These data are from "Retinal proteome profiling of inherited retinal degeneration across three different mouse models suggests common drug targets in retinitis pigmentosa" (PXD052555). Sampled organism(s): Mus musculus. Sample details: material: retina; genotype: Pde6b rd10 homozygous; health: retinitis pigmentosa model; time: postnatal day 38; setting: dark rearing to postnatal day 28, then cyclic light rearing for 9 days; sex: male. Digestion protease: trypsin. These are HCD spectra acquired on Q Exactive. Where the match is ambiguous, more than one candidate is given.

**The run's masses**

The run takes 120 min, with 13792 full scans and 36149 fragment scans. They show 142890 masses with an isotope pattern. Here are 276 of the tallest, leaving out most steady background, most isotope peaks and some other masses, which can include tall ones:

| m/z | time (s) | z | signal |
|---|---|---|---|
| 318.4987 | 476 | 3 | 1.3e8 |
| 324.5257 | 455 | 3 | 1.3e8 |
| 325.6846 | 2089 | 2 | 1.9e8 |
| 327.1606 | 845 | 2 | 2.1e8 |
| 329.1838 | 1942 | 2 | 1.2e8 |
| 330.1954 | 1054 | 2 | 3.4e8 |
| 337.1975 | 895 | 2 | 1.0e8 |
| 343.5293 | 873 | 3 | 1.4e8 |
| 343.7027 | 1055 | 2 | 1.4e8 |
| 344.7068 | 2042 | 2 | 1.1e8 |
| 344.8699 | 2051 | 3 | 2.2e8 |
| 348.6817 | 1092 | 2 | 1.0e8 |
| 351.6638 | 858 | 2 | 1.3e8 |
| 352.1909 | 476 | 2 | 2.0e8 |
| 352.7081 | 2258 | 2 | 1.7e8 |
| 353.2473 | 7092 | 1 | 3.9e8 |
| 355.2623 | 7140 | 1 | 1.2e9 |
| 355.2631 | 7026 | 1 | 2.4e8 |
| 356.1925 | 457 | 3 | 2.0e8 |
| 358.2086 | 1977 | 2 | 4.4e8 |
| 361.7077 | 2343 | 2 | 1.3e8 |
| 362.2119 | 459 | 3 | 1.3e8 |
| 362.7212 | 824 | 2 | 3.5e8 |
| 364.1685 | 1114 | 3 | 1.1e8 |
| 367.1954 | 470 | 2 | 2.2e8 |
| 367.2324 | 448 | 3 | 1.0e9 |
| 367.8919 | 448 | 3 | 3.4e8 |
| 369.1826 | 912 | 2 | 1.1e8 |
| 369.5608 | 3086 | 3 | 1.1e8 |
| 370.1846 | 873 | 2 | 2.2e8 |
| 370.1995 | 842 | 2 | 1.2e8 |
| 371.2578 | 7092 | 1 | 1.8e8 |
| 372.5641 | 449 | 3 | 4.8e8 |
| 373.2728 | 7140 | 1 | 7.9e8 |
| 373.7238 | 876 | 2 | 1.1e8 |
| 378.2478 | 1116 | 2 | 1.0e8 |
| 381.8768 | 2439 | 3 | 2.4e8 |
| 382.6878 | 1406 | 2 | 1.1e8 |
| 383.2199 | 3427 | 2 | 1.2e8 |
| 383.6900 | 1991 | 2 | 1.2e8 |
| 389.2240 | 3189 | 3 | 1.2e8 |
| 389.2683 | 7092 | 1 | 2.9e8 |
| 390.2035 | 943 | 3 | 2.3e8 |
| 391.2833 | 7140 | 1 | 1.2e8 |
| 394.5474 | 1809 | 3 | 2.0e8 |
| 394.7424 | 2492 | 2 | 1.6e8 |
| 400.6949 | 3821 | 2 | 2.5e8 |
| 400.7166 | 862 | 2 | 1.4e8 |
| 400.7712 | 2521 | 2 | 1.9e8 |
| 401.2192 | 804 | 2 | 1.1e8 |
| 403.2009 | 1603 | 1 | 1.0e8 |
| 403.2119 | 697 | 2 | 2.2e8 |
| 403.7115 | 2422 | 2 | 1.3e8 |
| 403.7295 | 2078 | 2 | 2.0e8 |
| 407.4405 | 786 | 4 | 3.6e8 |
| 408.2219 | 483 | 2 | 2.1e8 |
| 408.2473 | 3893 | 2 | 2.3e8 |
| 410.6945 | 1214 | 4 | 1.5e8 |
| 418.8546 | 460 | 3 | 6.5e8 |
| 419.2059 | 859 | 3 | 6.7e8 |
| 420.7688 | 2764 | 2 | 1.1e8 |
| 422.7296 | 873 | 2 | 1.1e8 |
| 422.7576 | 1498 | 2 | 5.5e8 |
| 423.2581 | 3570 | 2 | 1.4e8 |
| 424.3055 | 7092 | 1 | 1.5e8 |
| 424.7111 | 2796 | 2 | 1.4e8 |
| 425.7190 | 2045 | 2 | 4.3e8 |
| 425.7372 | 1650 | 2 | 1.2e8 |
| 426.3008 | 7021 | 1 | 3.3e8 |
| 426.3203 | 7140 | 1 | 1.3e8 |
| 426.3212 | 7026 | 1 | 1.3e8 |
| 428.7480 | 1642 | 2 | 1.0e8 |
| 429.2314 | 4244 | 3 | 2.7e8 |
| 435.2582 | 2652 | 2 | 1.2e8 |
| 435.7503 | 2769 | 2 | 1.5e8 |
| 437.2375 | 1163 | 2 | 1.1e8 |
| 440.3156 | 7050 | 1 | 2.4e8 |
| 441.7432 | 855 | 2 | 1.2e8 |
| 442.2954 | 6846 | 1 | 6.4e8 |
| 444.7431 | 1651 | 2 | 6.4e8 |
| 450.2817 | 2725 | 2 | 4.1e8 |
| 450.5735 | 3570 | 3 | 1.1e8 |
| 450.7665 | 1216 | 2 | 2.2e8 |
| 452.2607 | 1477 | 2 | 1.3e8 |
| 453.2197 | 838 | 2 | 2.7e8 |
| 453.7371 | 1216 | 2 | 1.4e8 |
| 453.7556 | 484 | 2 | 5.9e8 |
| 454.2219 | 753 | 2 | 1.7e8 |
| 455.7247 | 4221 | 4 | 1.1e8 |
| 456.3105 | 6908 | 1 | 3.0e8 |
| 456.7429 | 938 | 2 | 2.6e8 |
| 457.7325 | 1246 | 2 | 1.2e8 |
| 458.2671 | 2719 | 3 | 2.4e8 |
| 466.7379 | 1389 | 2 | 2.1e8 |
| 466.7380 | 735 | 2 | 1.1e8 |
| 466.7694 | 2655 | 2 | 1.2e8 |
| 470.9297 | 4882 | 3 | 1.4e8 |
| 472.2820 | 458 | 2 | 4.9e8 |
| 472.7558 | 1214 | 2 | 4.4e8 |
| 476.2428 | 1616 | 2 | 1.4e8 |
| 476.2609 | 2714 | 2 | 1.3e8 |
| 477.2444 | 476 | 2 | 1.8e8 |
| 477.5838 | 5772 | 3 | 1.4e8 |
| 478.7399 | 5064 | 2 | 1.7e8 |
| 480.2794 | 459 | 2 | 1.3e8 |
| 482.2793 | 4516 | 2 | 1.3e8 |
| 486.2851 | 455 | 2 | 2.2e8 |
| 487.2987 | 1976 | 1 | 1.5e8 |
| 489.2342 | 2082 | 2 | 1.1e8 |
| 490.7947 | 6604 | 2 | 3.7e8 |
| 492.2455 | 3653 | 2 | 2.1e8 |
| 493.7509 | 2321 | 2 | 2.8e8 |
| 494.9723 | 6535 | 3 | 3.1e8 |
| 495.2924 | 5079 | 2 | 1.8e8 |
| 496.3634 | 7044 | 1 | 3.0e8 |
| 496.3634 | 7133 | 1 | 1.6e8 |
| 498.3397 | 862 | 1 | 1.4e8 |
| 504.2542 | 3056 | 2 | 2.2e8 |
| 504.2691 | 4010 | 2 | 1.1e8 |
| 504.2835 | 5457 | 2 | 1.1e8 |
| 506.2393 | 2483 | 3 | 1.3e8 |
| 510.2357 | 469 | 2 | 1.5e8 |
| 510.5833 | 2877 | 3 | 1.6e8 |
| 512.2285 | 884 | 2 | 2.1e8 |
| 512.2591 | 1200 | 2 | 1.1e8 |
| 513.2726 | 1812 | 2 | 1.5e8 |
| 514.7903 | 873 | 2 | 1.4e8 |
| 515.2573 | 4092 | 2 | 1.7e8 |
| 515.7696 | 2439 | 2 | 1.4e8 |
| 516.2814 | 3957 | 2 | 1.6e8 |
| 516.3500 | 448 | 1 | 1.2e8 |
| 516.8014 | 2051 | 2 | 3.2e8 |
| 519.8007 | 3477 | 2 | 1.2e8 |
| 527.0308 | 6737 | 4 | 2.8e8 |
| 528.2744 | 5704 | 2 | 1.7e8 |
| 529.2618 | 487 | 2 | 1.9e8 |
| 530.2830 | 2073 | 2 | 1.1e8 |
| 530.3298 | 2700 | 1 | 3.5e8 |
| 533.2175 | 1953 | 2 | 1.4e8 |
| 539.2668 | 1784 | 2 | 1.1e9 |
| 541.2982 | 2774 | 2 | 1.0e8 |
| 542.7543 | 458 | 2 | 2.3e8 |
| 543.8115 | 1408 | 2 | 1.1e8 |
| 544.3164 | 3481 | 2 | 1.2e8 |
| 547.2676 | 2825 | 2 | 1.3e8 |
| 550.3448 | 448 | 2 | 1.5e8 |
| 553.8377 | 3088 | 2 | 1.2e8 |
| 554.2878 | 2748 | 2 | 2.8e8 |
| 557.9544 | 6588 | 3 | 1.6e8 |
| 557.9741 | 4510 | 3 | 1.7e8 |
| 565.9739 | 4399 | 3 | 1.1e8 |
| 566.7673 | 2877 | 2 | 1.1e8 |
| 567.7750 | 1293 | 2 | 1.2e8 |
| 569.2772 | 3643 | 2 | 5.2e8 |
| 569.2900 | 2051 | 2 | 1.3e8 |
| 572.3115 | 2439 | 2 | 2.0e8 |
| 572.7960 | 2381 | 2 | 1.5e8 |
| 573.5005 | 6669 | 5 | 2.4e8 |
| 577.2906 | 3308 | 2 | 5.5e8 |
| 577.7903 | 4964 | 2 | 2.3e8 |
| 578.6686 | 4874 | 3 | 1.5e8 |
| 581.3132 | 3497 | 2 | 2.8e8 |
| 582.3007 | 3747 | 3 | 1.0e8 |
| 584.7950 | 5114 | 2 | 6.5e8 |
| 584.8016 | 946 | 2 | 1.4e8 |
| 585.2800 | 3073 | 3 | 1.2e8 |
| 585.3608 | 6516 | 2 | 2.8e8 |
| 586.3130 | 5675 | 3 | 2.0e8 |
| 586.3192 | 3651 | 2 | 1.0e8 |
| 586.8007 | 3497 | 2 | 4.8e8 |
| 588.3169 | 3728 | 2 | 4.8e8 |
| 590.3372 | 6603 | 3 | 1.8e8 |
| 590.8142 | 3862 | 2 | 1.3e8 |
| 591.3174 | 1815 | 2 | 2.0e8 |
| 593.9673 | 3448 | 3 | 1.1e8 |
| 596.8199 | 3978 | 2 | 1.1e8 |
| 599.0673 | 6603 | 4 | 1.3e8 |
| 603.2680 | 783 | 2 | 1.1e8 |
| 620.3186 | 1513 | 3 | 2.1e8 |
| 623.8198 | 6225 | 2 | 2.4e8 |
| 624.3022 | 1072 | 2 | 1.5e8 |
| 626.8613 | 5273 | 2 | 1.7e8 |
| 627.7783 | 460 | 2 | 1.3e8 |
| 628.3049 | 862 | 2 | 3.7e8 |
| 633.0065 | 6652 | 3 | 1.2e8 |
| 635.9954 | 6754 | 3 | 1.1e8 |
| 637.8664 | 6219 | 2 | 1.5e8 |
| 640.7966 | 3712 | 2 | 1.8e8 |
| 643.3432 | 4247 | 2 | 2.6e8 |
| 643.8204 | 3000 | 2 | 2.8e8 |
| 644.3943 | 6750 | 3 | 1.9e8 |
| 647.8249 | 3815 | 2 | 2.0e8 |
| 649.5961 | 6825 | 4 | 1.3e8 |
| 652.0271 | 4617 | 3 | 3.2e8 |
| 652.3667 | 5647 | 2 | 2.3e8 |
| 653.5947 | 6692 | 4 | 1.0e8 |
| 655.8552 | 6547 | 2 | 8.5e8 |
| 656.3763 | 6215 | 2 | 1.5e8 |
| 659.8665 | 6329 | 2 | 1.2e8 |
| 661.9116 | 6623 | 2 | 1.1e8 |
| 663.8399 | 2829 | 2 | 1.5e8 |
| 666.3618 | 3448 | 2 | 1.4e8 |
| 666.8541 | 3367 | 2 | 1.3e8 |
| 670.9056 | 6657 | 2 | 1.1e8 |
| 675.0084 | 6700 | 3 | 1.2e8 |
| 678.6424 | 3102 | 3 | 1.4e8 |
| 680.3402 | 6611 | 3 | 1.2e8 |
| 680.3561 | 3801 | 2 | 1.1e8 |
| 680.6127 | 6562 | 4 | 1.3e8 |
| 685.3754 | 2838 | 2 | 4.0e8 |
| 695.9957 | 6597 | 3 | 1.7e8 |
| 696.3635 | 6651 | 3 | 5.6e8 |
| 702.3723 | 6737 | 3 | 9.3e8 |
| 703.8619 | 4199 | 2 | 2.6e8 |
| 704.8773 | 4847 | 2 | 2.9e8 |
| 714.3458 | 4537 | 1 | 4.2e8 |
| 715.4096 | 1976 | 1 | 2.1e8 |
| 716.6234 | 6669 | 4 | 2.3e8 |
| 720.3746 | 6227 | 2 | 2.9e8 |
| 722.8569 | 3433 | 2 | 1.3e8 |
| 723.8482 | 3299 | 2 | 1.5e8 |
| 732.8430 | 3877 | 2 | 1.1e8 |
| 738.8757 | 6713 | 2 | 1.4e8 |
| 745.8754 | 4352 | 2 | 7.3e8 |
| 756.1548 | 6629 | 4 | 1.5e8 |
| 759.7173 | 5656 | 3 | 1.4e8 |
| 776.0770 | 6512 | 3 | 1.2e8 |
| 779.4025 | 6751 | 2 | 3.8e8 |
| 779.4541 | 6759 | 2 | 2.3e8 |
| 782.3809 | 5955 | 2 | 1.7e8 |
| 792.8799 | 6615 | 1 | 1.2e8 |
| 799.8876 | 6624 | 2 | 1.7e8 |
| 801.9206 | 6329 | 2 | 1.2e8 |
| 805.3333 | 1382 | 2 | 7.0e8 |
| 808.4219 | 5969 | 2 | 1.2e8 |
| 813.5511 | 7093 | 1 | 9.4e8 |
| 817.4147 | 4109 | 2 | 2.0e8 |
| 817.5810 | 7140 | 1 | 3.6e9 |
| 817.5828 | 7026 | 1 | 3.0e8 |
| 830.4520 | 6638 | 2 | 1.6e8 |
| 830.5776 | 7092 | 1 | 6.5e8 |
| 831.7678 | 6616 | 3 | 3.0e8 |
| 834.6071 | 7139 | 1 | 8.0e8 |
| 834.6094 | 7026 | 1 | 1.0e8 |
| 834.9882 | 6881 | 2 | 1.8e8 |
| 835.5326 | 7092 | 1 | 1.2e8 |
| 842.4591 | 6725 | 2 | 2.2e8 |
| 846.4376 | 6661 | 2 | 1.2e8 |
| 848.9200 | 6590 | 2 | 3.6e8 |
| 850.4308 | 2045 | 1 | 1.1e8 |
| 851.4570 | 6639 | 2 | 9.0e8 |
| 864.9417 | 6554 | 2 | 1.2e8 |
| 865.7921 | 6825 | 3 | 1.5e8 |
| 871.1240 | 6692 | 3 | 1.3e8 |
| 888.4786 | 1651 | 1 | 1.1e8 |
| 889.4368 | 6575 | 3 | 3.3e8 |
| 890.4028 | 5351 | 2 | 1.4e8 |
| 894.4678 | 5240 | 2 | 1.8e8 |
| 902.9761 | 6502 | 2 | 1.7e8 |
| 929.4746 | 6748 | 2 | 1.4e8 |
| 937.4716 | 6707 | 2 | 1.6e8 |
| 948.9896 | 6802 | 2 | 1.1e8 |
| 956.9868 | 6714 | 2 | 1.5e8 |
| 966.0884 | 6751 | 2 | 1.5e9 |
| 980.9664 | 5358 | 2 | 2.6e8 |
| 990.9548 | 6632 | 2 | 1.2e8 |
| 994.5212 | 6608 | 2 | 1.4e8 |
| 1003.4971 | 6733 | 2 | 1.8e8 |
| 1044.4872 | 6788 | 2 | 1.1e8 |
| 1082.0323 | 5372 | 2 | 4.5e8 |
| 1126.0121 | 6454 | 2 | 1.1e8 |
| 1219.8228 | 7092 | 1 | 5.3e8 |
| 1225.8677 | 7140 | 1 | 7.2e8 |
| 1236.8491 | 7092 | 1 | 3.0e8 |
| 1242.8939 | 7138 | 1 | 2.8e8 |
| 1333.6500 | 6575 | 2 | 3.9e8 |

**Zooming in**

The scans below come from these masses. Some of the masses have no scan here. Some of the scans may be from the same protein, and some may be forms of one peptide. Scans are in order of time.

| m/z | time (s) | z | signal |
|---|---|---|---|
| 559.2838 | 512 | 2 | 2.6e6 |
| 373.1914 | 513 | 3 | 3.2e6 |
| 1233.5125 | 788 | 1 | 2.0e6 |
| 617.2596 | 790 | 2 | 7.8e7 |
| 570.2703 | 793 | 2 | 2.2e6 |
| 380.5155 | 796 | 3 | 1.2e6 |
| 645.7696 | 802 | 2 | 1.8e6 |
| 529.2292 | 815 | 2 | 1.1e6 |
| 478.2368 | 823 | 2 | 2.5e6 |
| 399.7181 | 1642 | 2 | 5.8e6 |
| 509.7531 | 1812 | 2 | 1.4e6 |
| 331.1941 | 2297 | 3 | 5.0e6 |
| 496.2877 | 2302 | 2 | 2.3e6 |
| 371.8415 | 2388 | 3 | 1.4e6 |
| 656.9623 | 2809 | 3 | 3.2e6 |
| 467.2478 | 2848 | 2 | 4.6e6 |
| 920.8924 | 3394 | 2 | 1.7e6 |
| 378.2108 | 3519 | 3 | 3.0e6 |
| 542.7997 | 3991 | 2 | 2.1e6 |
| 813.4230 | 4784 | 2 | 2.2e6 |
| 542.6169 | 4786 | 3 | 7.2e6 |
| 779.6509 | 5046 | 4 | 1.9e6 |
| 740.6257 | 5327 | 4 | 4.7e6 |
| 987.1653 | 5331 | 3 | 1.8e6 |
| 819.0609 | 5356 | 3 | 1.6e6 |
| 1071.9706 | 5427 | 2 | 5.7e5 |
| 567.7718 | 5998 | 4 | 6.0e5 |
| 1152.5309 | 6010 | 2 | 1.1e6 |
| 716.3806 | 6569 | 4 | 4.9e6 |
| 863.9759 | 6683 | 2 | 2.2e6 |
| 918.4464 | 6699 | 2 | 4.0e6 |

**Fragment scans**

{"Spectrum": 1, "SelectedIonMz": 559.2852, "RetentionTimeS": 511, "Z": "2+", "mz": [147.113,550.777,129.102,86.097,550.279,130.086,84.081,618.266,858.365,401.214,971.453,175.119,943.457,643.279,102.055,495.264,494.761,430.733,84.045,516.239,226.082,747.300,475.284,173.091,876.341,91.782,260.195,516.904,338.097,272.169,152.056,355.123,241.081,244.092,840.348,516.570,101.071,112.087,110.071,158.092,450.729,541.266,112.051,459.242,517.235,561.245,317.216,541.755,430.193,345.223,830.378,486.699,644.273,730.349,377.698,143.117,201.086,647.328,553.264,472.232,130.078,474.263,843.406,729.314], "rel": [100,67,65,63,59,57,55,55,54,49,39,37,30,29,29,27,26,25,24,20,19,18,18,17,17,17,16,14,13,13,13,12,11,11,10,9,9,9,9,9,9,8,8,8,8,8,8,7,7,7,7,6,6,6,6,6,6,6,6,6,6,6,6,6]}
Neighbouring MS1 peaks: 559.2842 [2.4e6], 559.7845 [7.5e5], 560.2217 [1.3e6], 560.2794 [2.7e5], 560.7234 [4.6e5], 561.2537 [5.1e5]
First choice: EAGGRGDASGLK, confident, 99%
From: Mitochondrial import receptor subunit TOM70 (Tomm70, Q9CZW5)
Marked peaks: immonium E-18 84.045; immonium K-17 84.081; immonium L/I 86.097; a1 102.055; immonium R-17 112.087; y1-18 129.102; y1-17 130.086; y1 147.113; a2 173.091; b2 201.086; GDA internal 244.092; y2 260.195; y3 317.216; y9^2+ 430.733; y10-17^2+ 450.729; y10^2+ 459.242; y5 475.284; y11^2+ 494.761; y11^2+ iso1 495.264; precursor-18^2+ 550.279; precursor-17^2+ 550.777; b7 643.279; y7 647.328; b10-18 840.348; b10 858.365; a11 943.457; b11 971.453

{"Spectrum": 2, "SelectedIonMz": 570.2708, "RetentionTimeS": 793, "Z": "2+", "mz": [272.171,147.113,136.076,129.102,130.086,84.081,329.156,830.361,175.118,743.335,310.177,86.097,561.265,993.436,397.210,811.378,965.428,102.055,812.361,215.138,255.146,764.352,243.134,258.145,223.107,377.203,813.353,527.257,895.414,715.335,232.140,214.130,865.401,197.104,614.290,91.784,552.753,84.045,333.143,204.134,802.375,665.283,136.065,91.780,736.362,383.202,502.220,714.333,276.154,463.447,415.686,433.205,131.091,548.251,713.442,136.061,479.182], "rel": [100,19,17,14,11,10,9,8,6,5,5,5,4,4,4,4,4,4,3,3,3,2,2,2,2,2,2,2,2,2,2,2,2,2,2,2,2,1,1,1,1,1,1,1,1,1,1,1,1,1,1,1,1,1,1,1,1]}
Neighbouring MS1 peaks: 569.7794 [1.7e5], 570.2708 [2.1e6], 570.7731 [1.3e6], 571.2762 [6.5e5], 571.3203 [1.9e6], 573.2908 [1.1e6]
First choice: GRDPTSESYK, confident, 99%
From: SUMO-activating enzyme subunit 1 (Sae1, Q9R1T2)
Marked peaks: immonium E-18 84.045; immonium K-17 84.081; immonium E 102.055; y1-18 129.102; y1-17 130.086; y1-17 iso1 131.091; immonium Y 136.076; y1 147.113; b2-17 197.104; b2 214.130; y2 310.177; b3 329.156; y3 397.210; b8^2+ 415.686; b5 527.257; precursor-18^2+ 561.265; b6 614.290; PTSESY internal 665.283; y6 714.333; a7 715.335; b7 743.335; a8 802.375; y7 811.378; b8-18 812.361; b8 830.361; a9 965.428; b9 993.436

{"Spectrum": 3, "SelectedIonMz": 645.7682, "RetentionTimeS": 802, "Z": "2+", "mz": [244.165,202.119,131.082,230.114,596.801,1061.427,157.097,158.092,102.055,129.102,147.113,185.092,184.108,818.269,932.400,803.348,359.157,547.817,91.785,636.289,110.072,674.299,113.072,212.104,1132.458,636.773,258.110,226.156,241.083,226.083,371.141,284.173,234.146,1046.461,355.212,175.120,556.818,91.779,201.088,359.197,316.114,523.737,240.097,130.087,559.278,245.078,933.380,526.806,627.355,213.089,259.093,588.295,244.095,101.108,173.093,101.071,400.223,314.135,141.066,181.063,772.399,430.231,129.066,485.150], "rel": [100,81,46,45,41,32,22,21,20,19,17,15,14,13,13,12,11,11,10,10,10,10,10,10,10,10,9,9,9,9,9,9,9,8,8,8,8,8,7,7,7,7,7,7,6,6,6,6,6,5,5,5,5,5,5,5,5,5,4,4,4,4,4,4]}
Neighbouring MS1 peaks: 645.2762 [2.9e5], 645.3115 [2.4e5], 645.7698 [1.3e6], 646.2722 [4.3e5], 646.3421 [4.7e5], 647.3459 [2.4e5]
First choice: (cam)-TAEEEDEADPK, leaning, 75%
From: Ptms protein (Ptms, Q66JR8), if the peptide is right
Marked peaks: immonium K 101.108; immonium E 102.055; y1-18 129.102; y1-17 130.087; a1 131.082; y1 147.113; AE-28 internal 173.093; DP-28 internal 185.092; AE internal 201.088; a2 202.119; b2-18 212.104; DP internal 213.089; y2-18 226.156; b2 230.114; EE-18 internal 241.083; y2 244.165; ED internal 245.078; EE internal 259.093; DEA internal 316.114; b3 359.157; y3 359.197; y4 430.231; y5 559.278; precursor-18^2+ 636.773; y6 674.299; y7 803.348; y8 932.400; y9 1061.427; y10 1132.458

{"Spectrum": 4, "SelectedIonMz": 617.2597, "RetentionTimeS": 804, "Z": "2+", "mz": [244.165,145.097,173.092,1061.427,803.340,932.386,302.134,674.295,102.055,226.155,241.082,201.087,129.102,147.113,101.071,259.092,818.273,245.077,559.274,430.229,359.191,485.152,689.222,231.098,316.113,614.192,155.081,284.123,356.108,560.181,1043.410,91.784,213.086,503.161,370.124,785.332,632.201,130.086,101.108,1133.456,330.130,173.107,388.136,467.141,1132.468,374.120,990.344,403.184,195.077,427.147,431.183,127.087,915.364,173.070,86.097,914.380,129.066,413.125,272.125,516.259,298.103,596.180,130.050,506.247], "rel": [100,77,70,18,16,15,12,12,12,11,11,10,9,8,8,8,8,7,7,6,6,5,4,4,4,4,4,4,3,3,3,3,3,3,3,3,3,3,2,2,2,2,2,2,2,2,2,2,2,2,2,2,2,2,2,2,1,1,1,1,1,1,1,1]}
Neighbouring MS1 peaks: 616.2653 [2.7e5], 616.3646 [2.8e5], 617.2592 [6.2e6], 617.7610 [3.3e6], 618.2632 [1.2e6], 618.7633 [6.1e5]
First choice: TAEEEDEADPK, confident, 99%
From: Ptms protein (Ptms, Q66JR8)
Marked peaks: immonium K 101.108; immonium E 102.055; y1-18 129.102; y1-17 130.086; a2 145.097; y1 147.113; b2-18 155.081; b2 173.092; AE internal 201.087; DP internal 213.086; y2-18 226.155; EE-28 internal 231.098; EE-18 internal 241.082; y2 244.165; ED internal 245.077; EE internal 259.092; b3-18 284.123; DEA-18 internal 298.103; b3 302.134; DEA internal 316.113; AEE internal 330.130; EED-18 internal 356.108; y3 359.191; EEE-18 internal 370.124; EED internal 374.120; EEE internal 388.136; a4 403.184; y4 430.229; b4 431.183; EEED internal 503.161; y5 559.274; y6 674.295; y7-18 785.332; y7 803.340; y8-18 914.380; y8-17 915.364; y8 932.386; b9 990.344; y9-18 1043.410; y9 1061.427; y10 1132.468

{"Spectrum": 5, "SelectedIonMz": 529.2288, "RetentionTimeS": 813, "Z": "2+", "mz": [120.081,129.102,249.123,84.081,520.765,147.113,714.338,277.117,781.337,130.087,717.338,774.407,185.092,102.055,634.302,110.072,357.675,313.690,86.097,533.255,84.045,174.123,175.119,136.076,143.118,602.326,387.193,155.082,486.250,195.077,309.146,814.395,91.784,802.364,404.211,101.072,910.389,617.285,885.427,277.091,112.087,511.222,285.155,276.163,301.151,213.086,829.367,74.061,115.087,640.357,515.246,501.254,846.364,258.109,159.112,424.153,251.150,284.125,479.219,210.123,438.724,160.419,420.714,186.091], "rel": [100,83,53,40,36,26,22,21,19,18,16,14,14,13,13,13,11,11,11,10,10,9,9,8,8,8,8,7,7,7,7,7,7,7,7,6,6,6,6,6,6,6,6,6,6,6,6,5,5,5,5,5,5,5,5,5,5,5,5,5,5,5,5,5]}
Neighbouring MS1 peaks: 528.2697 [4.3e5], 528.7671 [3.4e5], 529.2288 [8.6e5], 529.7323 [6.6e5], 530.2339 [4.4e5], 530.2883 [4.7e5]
First choice: FEM(ox)TEQEK, confident, 99%
From: Sarcolemmal membrane-associated protein (Slmap, Q3URD3)
Marked peaks: immonium T 74.061; immonium E-18 84.045; immonium K-17 84.081; immonium Q 101.072; immonium E 102.055; immonium F 120.081; y1-18 129.102; y1-17 130.087; y1 147.113; a2 249.123; b2 277.117; y3 404.211; b3 424.153; y4-18 515.246; y4 533.255; y5 634.302; y6-64 717.338; y6 781.337

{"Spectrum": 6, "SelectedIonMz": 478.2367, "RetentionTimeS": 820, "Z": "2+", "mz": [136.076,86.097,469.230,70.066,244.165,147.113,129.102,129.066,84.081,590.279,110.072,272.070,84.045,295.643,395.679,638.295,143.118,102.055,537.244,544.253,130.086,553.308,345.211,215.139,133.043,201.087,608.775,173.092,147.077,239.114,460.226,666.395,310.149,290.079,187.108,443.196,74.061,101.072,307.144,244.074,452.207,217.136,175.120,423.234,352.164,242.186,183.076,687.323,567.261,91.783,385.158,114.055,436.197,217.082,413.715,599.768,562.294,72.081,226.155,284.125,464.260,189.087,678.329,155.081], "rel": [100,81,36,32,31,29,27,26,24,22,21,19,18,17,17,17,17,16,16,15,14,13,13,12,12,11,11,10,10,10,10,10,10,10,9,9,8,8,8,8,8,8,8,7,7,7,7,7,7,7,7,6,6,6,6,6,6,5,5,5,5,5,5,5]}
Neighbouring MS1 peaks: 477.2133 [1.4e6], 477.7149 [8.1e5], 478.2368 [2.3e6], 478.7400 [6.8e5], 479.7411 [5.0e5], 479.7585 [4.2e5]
First choice: EC(cam)LAHTPK, confident, 99%
From: Glutathione S-transferase omega-1 (Gsto1, O09131)
Marked peaks: immonium P 70.066; immonium T 74.061; immonium E-18 84.045; immonium K-17 84.081; immonium L/I 86.097; a1 102.055; immonium H 110.072; y1-18 129.102; y1-17 130.086; immonium C(cam) 133.043; y1 147.113; y2-18 226.155; y2 244.165; b2-18 272.070; b2 290.079; AHT internal 310.149; y3 345.211; y7^2+ 413.715; LAHT internal 423.234; y4-18 464.260; precursor-18^2+ 469.230; y5 553.308; y6 666.395

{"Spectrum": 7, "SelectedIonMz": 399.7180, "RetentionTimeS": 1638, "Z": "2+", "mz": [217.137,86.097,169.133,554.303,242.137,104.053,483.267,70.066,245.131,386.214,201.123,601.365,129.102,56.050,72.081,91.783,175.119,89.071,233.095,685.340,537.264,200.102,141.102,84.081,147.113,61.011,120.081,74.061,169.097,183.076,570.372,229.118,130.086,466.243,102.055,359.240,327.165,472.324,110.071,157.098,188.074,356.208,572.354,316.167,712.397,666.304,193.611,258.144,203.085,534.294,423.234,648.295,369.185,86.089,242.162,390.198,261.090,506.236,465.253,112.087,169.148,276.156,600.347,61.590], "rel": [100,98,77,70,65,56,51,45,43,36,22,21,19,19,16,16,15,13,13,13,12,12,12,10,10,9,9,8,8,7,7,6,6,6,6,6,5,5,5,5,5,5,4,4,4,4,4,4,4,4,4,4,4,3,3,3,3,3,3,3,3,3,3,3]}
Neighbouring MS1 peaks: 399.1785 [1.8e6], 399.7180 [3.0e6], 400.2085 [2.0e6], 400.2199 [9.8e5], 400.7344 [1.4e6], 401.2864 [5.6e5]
First choice: IMAPPGGR, confident, 99%
From: Dihydropyrimidinase-related protein 4 (Dpysl4, O35098)
Marked peaks: immonium P 70.066; immonium L/I 86.097; immonium M 104.053; immonium R-17 112.087; AP-28 internal 141.102; AP internal 169.097; y1 175.119; y4^2+ 193.611; MA internal 203.085; a2 217.137; y5^2+ 242.137; b2 245.131; b3 316.167; y4-17 369.185; y4 386.214; y5-17 466.243; y5 483.267; y6 554.303; y7 685.340

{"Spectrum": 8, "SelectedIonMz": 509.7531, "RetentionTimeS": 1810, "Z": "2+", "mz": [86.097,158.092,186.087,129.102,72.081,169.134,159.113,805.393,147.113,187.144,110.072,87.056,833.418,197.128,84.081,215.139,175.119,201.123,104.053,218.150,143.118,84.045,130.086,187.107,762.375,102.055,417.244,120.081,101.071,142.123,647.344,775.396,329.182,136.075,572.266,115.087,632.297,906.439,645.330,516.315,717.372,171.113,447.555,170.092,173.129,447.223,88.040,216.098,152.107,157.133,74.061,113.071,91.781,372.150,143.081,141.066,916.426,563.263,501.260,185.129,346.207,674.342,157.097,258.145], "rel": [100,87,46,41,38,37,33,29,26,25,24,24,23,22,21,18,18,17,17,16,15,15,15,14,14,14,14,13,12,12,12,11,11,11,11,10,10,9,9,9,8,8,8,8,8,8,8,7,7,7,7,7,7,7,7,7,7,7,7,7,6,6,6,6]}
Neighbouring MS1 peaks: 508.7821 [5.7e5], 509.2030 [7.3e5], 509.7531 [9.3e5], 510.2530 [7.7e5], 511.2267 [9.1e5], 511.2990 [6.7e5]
First choice: (cam)-GAADMVAQAK, leaning, 70%
From: Dihydropyrimidinase-related protein 4 (Dpysl4, O35098), if the peptide is right
Marked peaks: immonium V 72.081; immonium Q-17 84.045; immonium K-17 84.081; a1 87.056; immonium D 88.040; immonium Q 101.071; immonium M 104.053; y1-18 129.102; y1-17 130.086; y1 147.113; a2 158.092; b2 186.087; y2-17 201.123; y2 218.150; y3-17 329.182; y3 346.207; b4 372.150; y4 417.244; y5 516.315; y6 647.344; y7 762.375; y8 833.418

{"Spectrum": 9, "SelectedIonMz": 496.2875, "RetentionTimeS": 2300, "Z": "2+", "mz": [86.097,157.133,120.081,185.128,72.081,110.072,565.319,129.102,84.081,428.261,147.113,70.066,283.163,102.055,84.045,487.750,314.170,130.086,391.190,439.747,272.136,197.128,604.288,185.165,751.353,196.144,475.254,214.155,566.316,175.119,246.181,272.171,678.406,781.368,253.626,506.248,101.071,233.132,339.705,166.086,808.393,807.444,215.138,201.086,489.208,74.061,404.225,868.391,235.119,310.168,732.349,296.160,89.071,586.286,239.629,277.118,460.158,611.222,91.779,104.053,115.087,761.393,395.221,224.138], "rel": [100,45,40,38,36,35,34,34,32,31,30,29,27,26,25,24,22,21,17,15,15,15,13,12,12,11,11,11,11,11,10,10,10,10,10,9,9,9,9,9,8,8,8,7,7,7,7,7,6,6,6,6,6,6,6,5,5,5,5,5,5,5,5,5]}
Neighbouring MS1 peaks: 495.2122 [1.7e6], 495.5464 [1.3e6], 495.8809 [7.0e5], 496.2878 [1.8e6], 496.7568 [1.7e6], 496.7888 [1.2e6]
First choice: LAEIHGVPR, confident, 99%
From: Dihydropyrimidinase-related protein 4 (Dpysl4, O35098)
Marked peaks: immonium P 70.066; immonium V 72.081; immonium E-18 84.045; immonium L/I 86.097; immonium E 102.055; immonium H 110.072; a2 157.133; y1 175.119; b2 185.128; VP internal 197.128; AE internal 201.086; y2 272.171; y5^2+ 283.163; b3-18 296.160; b3 314.170; y6^2+ 339.705; y7-18^2+ 395.221; y7^2+ 404.225; y4 428.261; y8^2+ 439.747; y5 565.319; y6 678.406; y7 807.444

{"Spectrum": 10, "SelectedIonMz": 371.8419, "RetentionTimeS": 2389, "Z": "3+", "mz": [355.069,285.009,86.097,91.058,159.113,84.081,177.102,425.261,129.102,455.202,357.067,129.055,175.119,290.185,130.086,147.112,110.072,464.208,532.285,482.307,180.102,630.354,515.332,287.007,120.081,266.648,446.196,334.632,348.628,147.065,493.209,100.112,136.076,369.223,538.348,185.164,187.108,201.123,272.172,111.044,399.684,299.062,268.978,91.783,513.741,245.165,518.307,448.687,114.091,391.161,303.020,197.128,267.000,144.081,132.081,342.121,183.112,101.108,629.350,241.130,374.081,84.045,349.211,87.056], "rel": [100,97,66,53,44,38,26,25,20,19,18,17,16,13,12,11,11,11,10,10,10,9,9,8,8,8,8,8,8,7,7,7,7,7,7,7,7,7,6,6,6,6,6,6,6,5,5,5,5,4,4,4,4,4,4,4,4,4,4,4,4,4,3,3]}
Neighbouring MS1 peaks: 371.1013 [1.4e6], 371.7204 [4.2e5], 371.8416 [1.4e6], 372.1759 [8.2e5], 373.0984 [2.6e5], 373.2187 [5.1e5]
First choice: unidentified

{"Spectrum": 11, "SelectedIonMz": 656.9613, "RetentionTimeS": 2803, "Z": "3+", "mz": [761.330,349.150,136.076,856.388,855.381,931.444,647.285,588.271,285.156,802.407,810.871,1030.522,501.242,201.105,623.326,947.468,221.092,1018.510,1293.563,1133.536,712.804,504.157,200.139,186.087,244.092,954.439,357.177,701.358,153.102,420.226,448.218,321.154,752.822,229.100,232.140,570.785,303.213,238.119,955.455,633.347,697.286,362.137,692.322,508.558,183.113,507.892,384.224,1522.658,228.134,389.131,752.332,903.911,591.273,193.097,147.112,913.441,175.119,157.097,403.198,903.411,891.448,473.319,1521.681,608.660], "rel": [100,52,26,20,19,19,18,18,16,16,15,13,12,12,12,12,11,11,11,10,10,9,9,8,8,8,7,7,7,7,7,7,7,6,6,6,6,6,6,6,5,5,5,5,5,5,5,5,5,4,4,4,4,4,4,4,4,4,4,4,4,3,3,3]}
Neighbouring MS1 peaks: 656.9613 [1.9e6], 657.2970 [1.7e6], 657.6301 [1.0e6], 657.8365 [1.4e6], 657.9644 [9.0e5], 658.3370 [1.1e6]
First choice: YGQVPMC(cam)DAGEQC(cam)AVRK, confident, 99%
From: Cocaine- and amphetamine-regulated transcript protein (Cartpt, P56388)
Marked peaks: immonium Y 136.076; y1 147.112; GQ internal 186.087; a2 193.097; QV-28 internal 200.139; PM-28 internal 201.105; b2 221.092; QV internal 228.134; PM internal 229.100; DAG internal 244.092; y2 303.213; a3 321.154; b3 349.150; PMC(cam) internal 389.131; a4 420.226; b4 448.218; y4 473.319; y9-17^2+ 501.242; PMC(cam)D internal 504.157; y5 633.347; y11^2+ 647.285; y12^2+ 712.804; y13-18^2+ 752.332; y13-17^2+ 752.822; y13^2+ 761.330; y14^2+ 810.871; y16^2+ 903.411; y16^2+ iso1 903.911; y8 947.468; y9 1018.510; y10 1133.536; y11 1293.563
Probably co-isolated: GVQVETISPGDGR (2+, m/z 657.84): b2 157.097; y1 175.119; y2 232.140; b3 285.156; b4 384.224; y6 588.271; y7 701.358; y8 802.407; y9 931.444; y10 1030.522

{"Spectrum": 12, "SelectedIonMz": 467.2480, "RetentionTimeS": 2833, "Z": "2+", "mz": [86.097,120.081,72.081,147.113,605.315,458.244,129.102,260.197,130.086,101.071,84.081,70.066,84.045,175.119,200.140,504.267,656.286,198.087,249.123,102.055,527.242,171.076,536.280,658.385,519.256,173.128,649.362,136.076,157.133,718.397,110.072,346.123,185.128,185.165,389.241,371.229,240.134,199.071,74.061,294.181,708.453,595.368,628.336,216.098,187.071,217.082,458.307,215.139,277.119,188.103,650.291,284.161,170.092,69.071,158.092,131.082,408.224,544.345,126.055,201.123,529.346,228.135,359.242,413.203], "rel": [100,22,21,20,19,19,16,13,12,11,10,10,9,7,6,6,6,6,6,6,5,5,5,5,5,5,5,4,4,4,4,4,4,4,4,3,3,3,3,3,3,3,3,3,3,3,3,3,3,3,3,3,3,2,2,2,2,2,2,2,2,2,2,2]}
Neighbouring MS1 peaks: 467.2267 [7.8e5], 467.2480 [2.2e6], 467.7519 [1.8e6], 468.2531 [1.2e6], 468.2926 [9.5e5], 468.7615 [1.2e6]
First choice: QSITDELK, confident, 99%
From: Sarcolemmal membrane-associated protein (Slmap, Q3URD3)
Marked peaks: immonium T 74.061; immonium E-18 84.045; immonium K-17 84.081; immonium L/I 86.097; a1 101.071; immonium E 102.055; y1-18 129.102; y1-17 130.086; y1 147.113; SI-28 internal 173.128; a2 188.103; b2-18 198.087; b2-17 199.071; SI internal 201.123; IT internal 215.139; b2 216.098; TD internal 217.082; y2 260.197; TDE internal 346.123; y3-18 371.229; y3 389.241; b4-17 413.203; precursor-18^2+ 458.244; y4 504.267; b5-18 527.242; y5 605.315; b6-18 656.286; y6 718.397

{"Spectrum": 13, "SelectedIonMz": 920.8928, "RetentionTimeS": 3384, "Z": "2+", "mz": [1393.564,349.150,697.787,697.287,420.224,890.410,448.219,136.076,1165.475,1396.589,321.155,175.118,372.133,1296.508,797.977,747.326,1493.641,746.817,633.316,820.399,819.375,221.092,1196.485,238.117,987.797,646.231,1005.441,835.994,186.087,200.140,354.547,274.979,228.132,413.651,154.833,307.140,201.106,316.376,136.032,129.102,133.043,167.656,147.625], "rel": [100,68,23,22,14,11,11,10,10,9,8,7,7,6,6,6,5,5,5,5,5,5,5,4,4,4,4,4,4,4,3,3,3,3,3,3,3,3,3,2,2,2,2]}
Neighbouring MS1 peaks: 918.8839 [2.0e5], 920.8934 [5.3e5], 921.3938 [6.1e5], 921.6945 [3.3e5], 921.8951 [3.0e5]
Compared with scan 11, this peptide measures about 128.09 Da lighter. Recurring here: scan 11's b2, b3 and b4. Shifted by that mass: that scan's y2 to 175.118 (y1 here), y8 to 819.375 (y7 here), y9 to 890.410 (y8 here), y10 to 1005.441 (y9 here), y11 to 1165.475 (y10 here).
First choice: YGQVPMC(cam)DAGEQC(cam)AVR, confident, 99%
From: Cocaine- and amphetamine-regulated transcript protein (Cartpt, P56388)
Marked peaks: immonium C(cam) 133.043; immonium Y 136.076; y1 175.118; GQ internal 186.087; QV-28 internal 200.140; b2 221.092; QV internal 228.132; a3 321.155; b3 349.150; a4 420.224; b4 448.219; y5 633.316; y12^2+ 697.287; y12^2+ iso1 697.787; y13^2+ 746.817; y7 819.375; y8 890.410; y9 1005.441; y10 1165.475; y11 1296.508; y12 1393.564

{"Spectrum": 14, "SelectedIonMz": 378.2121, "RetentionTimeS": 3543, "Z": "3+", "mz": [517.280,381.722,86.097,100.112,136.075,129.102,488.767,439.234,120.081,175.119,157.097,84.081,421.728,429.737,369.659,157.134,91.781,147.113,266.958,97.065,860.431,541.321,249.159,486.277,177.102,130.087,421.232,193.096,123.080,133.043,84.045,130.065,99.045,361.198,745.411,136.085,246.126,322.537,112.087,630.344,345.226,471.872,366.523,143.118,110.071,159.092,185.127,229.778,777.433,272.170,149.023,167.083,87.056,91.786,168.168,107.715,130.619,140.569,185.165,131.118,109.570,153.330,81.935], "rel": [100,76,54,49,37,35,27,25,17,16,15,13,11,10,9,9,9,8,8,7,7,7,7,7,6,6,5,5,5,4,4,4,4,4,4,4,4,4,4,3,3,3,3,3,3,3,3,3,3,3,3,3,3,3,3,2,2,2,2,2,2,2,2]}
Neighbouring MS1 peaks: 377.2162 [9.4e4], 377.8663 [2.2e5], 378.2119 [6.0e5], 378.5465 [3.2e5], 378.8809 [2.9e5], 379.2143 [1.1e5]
First choice: none found

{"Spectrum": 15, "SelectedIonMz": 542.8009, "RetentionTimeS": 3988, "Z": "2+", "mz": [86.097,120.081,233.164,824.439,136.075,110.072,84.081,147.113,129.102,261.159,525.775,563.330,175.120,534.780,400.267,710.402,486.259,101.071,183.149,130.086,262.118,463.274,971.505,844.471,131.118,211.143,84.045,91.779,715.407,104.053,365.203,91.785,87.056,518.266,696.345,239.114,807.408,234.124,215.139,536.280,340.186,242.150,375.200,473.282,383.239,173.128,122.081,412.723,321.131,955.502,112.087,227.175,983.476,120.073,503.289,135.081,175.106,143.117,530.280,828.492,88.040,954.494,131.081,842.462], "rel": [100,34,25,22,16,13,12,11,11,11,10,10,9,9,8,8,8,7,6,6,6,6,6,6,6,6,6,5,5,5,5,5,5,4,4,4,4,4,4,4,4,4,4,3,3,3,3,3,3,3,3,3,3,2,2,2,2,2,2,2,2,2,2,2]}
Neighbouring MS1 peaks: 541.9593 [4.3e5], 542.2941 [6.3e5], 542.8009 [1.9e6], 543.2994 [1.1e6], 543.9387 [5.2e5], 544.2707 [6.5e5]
First choice: IFNFYPRK, confident, 99%
From: Dihydropyrimidinase-related protein 4 (Dpysl4, O35098)
Marked peaks: immonium K-17 84.081; immonium L/I 86.097; immonium N 87.056; immonium R-17 112.087; immonium F 120.081; y1-18 129.102; y1-17 130.086; immonium Y 136.075; y1 147.113; a2 233.164; FN-28 internal 234.124; b2 261.159; FN internal 262.118; b3 375.200; y3-17 383.239; y3 400.267; y6^2+ 412.723; y7^2+ 486.259; y4 563.330; y5 710.402; y6-17 807.408; y6 824.439; y7-17 954.494; y7-17 iso1 955.502; y7 971.505

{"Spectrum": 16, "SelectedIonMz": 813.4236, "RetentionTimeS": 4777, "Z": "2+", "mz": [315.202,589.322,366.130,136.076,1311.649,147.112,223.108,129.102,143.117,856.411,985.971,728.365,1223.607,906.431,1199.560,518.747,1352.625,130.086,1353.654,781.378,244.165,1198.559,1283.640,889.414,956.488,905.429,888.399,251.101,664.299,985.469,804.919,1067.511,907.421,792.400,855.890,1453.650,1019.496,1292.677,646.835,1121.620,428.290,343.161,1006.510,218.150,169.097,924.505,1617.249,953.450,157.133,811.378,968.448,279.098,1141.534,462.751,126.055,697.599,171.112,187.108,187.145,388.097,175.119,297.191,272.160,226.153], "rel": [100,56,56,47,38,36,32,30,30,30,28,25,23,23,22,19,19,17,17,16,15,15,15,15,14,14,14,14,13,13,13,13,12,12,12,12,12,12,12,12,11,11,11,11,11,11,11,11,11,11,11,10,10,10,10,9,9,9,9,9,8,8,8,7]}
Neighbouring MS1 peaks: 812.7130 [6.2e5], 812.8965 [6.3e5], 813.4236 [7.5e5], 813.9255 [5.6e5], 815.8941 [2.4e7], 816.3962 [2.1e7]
First choice: GLYDGPVHEVMLPAK, confident, 99%
From: Dihydropyrimidinase-related protein 4 (Dpysl4, O35098)
Marked peaks: y1-18 129.102; y1-17 130.086; immonium Y 136.076; a2 143.117; y1 147.112; PA internal 169.097; b2 171.112; y2 218.150; YD-28 internal 251.101; YD internal 279.098; y3-18 297.191; y3 315.202; y4 428.290; y8^2+ 462.751; y11^2+ 589.322; y12^2+ 646.835; y13^2+ 728.365; precursor-17^2+ 804.919; y8 924.505; b9 968.448; b10 1067.511; b11 1198.559; a12 1283.640; y12 1292.677; b12 1311.649

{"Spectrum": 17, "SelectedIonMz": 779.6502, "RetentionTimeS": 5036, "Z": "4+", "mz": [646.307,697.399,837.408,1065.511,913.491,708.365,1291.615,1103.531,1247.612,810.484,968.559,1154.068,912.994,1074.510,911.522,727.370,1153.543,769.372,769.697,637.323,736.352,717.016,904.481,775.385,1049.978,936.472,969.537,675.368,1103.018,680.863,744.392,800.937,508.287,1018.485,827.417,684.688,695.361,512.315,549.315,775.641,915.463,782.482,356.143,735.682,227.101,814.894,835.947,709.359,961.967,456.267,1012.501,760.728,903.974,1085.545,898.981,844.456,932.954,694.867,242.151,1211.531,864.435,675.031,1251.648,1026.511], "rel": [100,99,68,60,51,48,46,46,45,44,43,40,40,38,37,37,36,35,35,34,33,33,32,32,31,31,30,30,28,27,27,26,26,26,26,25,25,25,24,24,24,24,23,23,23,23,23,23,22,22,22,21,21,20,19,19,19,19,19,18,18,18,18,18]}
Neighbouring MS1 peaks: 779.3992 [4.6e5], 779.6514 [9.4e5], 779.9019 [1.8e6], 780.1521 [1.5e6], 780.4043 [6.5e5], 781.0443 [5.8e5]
First choice: RLLEQGITGPEGHVLSHPEEVEAEAVYR, confident, 99%
From: Dihydropyrimidinase-related protein 4 (Dpysl4, O35098)
Marked peaks: PE internal 227.101; PEE internal 356.143; b8^2+ 456.267; y4 508.287; b4 512.315; y5 637.323; y11^2+ 646.307; b13^2+ 694.867; b6 697.399; y6 708.365; b20^3+ 727.370; y20^3+ 735.682; b14^2+ 744.392; y21^3+ 769.372; precursor-17^4+ 775.385; precursor-17^4+ iso1 775.641; a7 782.482; b15^2+ 800.937; b7 810.484; y14^2+ 814.894; b16-17^2+ 835.947; y7 837.408; b16^2+ 844.456; y15^2+ 864.435; b17-18^2+ 903.974; b17-17^2+ 904.481; b8 911.522; b17^2+ 912.994; b17^2+ iso1 913.491; y16^2+ 932.954; y8 936.472; b9 968.559; y9 1065.511; y19^2+ 1074.510; y20^2+ 1103.018; y21^2+ 1153.543; b12 1251.648; y11 1291.615

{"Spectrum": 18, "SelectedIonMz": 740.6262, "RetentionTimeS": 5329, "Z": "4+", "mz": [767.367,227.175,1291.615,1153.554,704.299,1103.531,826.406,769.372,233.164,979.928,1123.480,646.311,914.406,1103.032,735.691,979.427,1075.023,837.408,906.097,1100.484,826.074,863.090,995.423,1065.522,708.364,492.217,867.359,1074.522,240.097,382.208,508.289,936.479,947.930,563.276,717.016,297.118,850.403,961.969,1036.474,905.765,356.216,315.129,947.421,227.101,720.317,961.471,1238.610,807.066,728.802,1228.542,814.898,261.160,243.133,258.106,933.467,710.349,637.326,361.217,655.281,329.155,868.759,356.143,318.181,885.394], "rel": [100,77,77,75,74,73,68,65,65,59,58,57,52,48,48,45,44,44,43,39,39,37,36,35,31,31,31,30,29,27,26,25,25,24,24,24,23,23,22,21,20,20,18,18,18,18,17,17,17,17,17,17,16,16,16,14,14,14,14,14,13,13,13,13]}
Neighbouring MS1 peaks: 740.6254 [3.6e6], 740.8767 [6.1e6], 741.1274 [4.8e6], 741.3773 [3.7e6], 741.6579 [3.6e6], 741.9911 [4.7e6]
Compared with scan 17, this peptide measures about 156.10 Da lighter. Recurring here: that scan's y11, y11^2+, y14^2+, y19^2+, y20^2+, y20^3+, y21^2+ and y21^3+. Moved by the same mass: scan 17's b4 to 356.216 (b3 here).
First choice: LLEQGITGPEGHVLSHPEEVEAEAVYR, confident, 99%
From: Dihydropyrimidinase-related protein 4 (Dpysl4, O35098)
Marked peaks: b2 227.175; EQG-18 internal 297.118; EQG internal 315.129; PEE internal 356.143; b3 356.216; y4 508.289; y5 637.326; y11^2+ 646.311; y6 708.364; y20^3+ 735.691; y21^3+ 769.372; y22^3+ 807.066; y14^2+ 814.898; y23^3+ 826.074; y23^3+ iso1 826.406; y7 837.408; y24^3+ 868.759; y8 936.479; y17^2+ 961.471; y17^2+ iso1 961.969; y9 1065.522; y19^2+ 1074.522; y19^2+ iso1 1075.023; y20^2+ 1103.032; y20^2+ iso1 1103.531; y21^2+ 1153.554; y23^2+ 1238.610; y11 1291.615

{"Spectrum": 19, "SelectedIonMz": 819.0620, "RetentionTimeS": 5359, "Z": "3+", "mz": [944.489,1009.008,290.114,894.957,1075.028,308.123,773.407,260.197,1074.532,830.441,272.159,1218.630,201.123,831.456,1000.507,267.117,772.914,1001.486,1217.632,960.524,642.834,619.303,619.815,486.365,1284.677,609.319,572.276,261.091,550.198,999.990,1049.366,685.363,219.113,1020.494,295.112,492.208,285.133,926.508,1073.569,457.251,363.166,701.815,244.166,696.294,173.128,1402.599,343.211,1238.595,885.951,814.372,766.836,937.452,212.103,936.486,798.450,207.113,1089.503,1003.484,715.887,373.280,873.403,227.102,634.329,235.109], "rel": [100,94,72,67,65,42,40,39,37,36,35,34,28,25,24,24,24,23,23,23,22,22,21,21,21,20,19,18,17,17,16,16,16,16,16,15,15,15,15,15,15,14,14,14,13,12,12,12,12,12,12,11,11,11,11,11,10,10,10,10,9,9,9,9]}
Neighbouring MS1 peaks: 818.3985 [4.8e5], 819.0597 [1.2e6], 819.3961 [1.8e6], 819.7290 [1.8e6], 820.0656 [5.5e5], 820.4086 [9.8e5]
First choice: GSYMEVEDNRSQVETEDLILK, confident, 99%
From: Aquaporin-4 (Aqp4, P55088)
Marked peaks: y2 260.197; ME internal 261.091; YM-28 internal 267.117; b3-18 290.114; YM internal 295.112; b3 308.123; y3 373.280; y4 486.365; b5-18 550.198; y12^2+ 715.887; y13^2+ 772.914; y14^2+ 830.441; y15-18^2+ 885.951; y15^2+ 894.957; y16^2+ 944.489; y8 960.524; y17-18^2+ 999.990; y17-17^2+ 1000.507; y17^2+ 1009.008; y18^2+ 1074.532; y18^2+ iso1 1075.028; b19-18^2+ 1089.503

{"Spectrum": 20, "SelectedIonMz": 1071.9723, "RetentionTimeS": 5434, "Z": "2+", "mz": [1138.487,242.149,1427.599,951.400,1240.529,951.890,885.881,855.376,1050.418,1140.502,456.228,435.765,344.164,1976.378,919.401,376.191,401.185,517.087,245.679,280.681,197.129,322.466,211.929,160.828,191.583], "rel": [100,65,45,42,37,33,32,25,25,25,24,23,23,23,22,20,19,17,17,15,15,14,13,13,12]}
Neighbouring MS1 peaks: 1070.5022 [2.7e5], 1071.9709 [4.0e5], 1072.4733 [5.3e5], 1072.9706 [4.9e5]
First choice: LQMPVM(ox)GMTPADDFC(cam)QGTK, fairly confident, 85%
From: Dihydropyrimidinase-related protein 4 (Dpysl4, O35098)
Marked peaks: PV internal 197.129; b2 242.149; PVM(ox) internal 344.164; PVM(ox)G internal 401.185; QMPV internal 456.228; y7 855.376; y16^2+ 885.881; y17-64^2+ 919.401; y17^2+ 951.400; y10 1138.487; y13 1427.599

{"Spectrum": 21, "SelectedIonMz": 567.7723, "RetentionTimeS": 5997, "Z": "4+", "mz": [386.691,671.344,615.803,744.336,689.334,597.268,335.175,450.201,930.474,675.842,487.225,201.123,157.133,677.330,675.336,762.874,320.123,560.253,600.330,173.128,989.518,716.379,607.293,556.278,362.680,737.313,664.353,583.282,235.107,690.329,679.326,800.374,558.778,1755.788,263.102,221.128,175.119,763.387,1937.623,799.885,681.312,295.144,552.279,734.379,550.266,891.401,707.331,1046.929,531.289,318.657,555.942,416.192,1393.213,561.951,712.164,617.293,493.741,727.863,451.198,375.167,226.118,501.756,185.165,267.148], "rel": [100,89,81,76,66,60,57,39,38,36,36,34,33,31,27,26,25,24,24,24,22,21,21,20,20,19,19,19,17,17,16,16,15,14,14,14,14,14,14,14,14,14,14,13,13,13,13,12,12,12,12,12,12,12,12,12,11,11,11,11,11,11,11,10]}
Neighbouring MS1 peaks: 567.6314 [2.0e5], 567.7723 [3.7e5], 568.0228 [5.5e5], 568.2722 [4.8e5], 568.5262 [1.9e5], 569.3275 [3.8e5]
First choice: ALSQRDPPHNNFFFFDGMK, confident, 99%
From: SUMO-activating enzyme subunit 1 (Sae1, Q9R1T2)
Marked peaks: a2 157.133; FDG internal 320.123; y3 335.175; y4 450.201; SQRD internal 487.225; b9^2+ 501.756; b10-17^2+ 550.266; b10^2+ 558.778; PPHNN internal 560.253; y5 597.268; b11^2+ 615.803; b6 671.344; b12^2+ 689.334; y6 744.336; b13^2+ 762.874; y7 891.401

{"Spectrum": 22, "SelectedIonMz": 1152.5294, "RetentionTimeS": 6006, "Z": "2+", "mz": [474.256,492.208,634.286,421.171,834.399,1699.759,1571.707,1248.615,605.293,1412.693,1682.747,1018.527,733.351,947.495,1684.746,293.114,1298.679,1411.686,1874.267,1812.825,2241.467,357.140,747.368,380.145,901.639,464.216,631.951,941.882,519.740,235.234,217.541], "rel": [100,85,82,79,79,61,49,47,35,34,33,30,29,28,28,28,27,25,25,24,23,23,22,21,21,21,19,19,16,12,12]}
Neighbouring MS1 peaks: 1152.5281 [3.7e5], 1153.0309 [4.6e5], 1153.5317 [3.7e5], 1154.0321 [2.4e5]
First choice: YEQAIQC(cam)YTEAISLC(cam)PTEK, confident, 99%
From: Mitochondrial import receptor subunit TOM70 (Tomm70, Q9CZW5)
Marked peaks: b2 293.114; b3 421.171; a4 464.216; y4 474.256; b4 492.208; b5 605.293; y5 634.286; b6 733.351; y6 747.368; y7 834.399; y8 947.495; y9 1018.527; y11 1248.615; y12 1411.686; y12 iso1 1412.693; y13 1571.707; y14-17 1682.747; y14 1699.759; y15 1812.825

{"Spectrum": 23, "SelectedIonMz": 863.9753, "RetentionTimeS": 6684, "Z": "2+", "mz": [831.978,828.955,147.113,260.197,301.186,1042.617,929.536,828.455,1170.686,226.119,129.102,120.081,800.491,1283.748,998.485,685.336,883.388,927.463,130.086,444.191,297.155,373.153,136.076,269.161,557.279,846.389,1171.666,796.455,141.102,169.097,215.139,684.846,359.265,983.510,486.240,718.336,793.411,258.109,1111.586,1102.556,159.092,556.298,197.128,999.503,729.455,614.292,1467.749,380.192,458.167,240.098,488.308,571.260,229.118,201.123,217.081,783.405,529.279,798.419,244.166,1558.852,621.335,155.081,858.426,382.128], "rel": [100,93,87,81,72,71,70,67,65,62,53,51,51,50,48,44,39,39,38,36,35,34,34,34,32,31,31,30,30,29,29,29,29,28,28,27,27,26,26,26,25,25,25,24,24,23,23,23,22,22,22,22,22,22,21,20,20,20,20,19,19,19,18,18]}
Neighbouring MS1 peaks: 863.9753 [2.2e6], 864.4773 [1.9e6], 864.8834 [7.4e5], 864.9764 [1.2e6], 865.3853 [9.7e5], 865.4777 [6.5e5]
First choice: APGAM(ox)LQIEALQEVLK, confident, 99%
From: Cocaine- and amphetamine-regulated transcript protein (Cartpt, P56388)
Marked peaks: y1-18 129.102; y1-17 130.086; a2 141.102; y1 147.113; PG internal 155.081; b2 169.097; EV-28 internal 201.123; b3 226.119; EV internal 229.118; QE-18 internal 240.098; QE internal 258.109; y2 260.197; a4 269.161; b4 297.155; y3 359.265; PGAM(ox) internal 373.153; b5-64 380.192; b5 444.191; PGAM(ox)L internal 486.240; y4 488.308; a6 529.279; b6 557.279; b7-64 621.335; b7 685.336; y6 729.455; y15-64^2+ 796.455; b8 798.419; y7 800.491; y15^2+ 828.455; y15^2+ iso1 828.955; precursor-64^2+ 831.978; b9 927.463; y8 929.536; b10 998.485; y9 1042.617; b11 1111.586; y10 1170.686; y11 1283.748; b14 1467.749; y14 1558.852

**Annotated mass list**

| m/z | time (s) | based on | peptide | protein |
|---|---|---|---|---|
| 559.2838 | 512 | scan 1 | EAGGRGDASGLK | Tomm70 |
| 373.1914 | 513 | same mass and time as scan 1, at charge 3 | EAGGRGDASGLK | Tomm70 |
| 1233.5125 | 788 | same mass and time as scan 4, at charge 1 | TAEEEDEADPK | Ptms |
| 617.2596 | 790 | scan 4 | TAEEEDEADPK | Ptms |
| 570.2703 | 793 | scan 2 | GRDPTSESYK | Sae1 |
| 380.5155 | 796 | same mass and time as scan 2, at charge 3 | GRDPTSESYK | Sae1 |
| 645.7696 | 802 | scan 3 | (cam)-TAEEEDEADPK (uncertain) | Ptms, if the peptide is right |
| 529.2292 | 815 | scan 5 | FEM(ox)TEQEK | Slmap |
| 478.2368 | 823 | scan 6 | EC(cam)LAHTPK | Gsto1 |
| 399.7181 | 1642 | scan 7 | IMAPPGGR | Dpysl4 |
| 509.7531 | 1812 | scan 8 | (cam)-GAADMVAQAK (uncertain) | Dpysl4, if the peptide is right |
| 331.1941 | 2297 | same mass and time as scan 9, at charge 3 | LAEIHGVPR | Dpysl4 |
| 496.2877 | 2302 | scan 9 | LAEIHGVPR | Dpysl4 |
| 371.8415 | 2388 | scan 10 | unknown | - |
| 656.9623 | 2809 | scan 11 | YGQVPMC(cam)DAGEQC(cam)AVRK | Cartpt |
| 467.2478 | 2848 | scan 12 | QSITDELK | Slmap |
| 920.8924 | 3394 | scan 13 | YGQVPMC(cam)DAGEQC(cam)AVR | Cartpt |
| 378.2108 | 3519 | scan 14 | unknown | - |
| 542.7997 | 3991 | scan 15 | IFNFYPRK | Dpysl4 |
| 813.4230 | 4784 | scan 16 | GLYDGPVHEVMLPAK | Dpysl4 |
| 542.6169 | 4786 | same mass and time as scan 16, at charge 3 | GLYDGPVHEVMLPAK | Dpysl4 |
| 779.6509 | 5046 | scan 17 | RLLEQGITGPEGHVLSHPEEVEAEAVYR | Dpysl4 |
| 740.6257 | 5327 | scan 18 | LLEQGITGPEGHVLSHPEEVEAEAVYR | Dpysl4 |
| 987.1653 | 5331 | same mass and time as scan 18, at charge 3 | LLEQGITGPEGHVLSHPEEVEAEAVYR | Dpysl4 |
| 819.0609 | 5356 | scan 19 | GSYMEVEDNRSQVETEDLILK | Aqp4 |
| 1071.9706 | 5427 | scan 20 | LQMPVM(ox)GMTPADDFC(cam)QGTK | Dpysl4 |
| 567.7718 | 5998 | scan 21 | ALSQRDPPHNNFFFFDGMK | Sae1 |
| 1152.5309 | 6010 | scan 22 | YEQAIQC(cam)YTEAISLC(cam)PTEK | Tomm70 |
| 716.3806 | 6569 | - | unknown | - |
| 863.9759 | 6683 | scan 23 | APGAM(ox)LQIEALQEVLK | Cartpt |
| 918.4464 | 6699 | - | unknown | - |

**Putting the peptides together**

- Scans 1 and 22: 2 peptides of Mitochondrial import receptor subunit TOM70 (Tomm70, Q9CZW5). These scans cover residues 70-81 and 133-151 of its 611 residues.
- Scans 2 and 21: 2 peptides of SUMO-activating enzyme subunit 1 (Sae1, Q9R1T2). These scans cover residues 258-267 and 321-339 of its 350 residues.
- Scans 5 and 12: 2 peptides of Sarcolemmal membrane-associated protein (Slmap, Q3URD3). These scans cover residues 785-800 of its 845 residues.
- Scans 7, 9, 15, 16, 17, 18 and 20: 7 peptides of Dihydropyrimidinase-related protein 4 (Dpysl4, O35098). These scans cover residues 76-94, 211-238, 391-398, 488-511 and 558-565 of its 572 residues. Scan 8 may belong here too.
- Scans 11, 13 and 23: 3 peptides of Cocaine- and amphetamine-regulated transcript protein (Cartpt, P56388). These scans cover residues 60-75 and 89-105 of its 129 residues.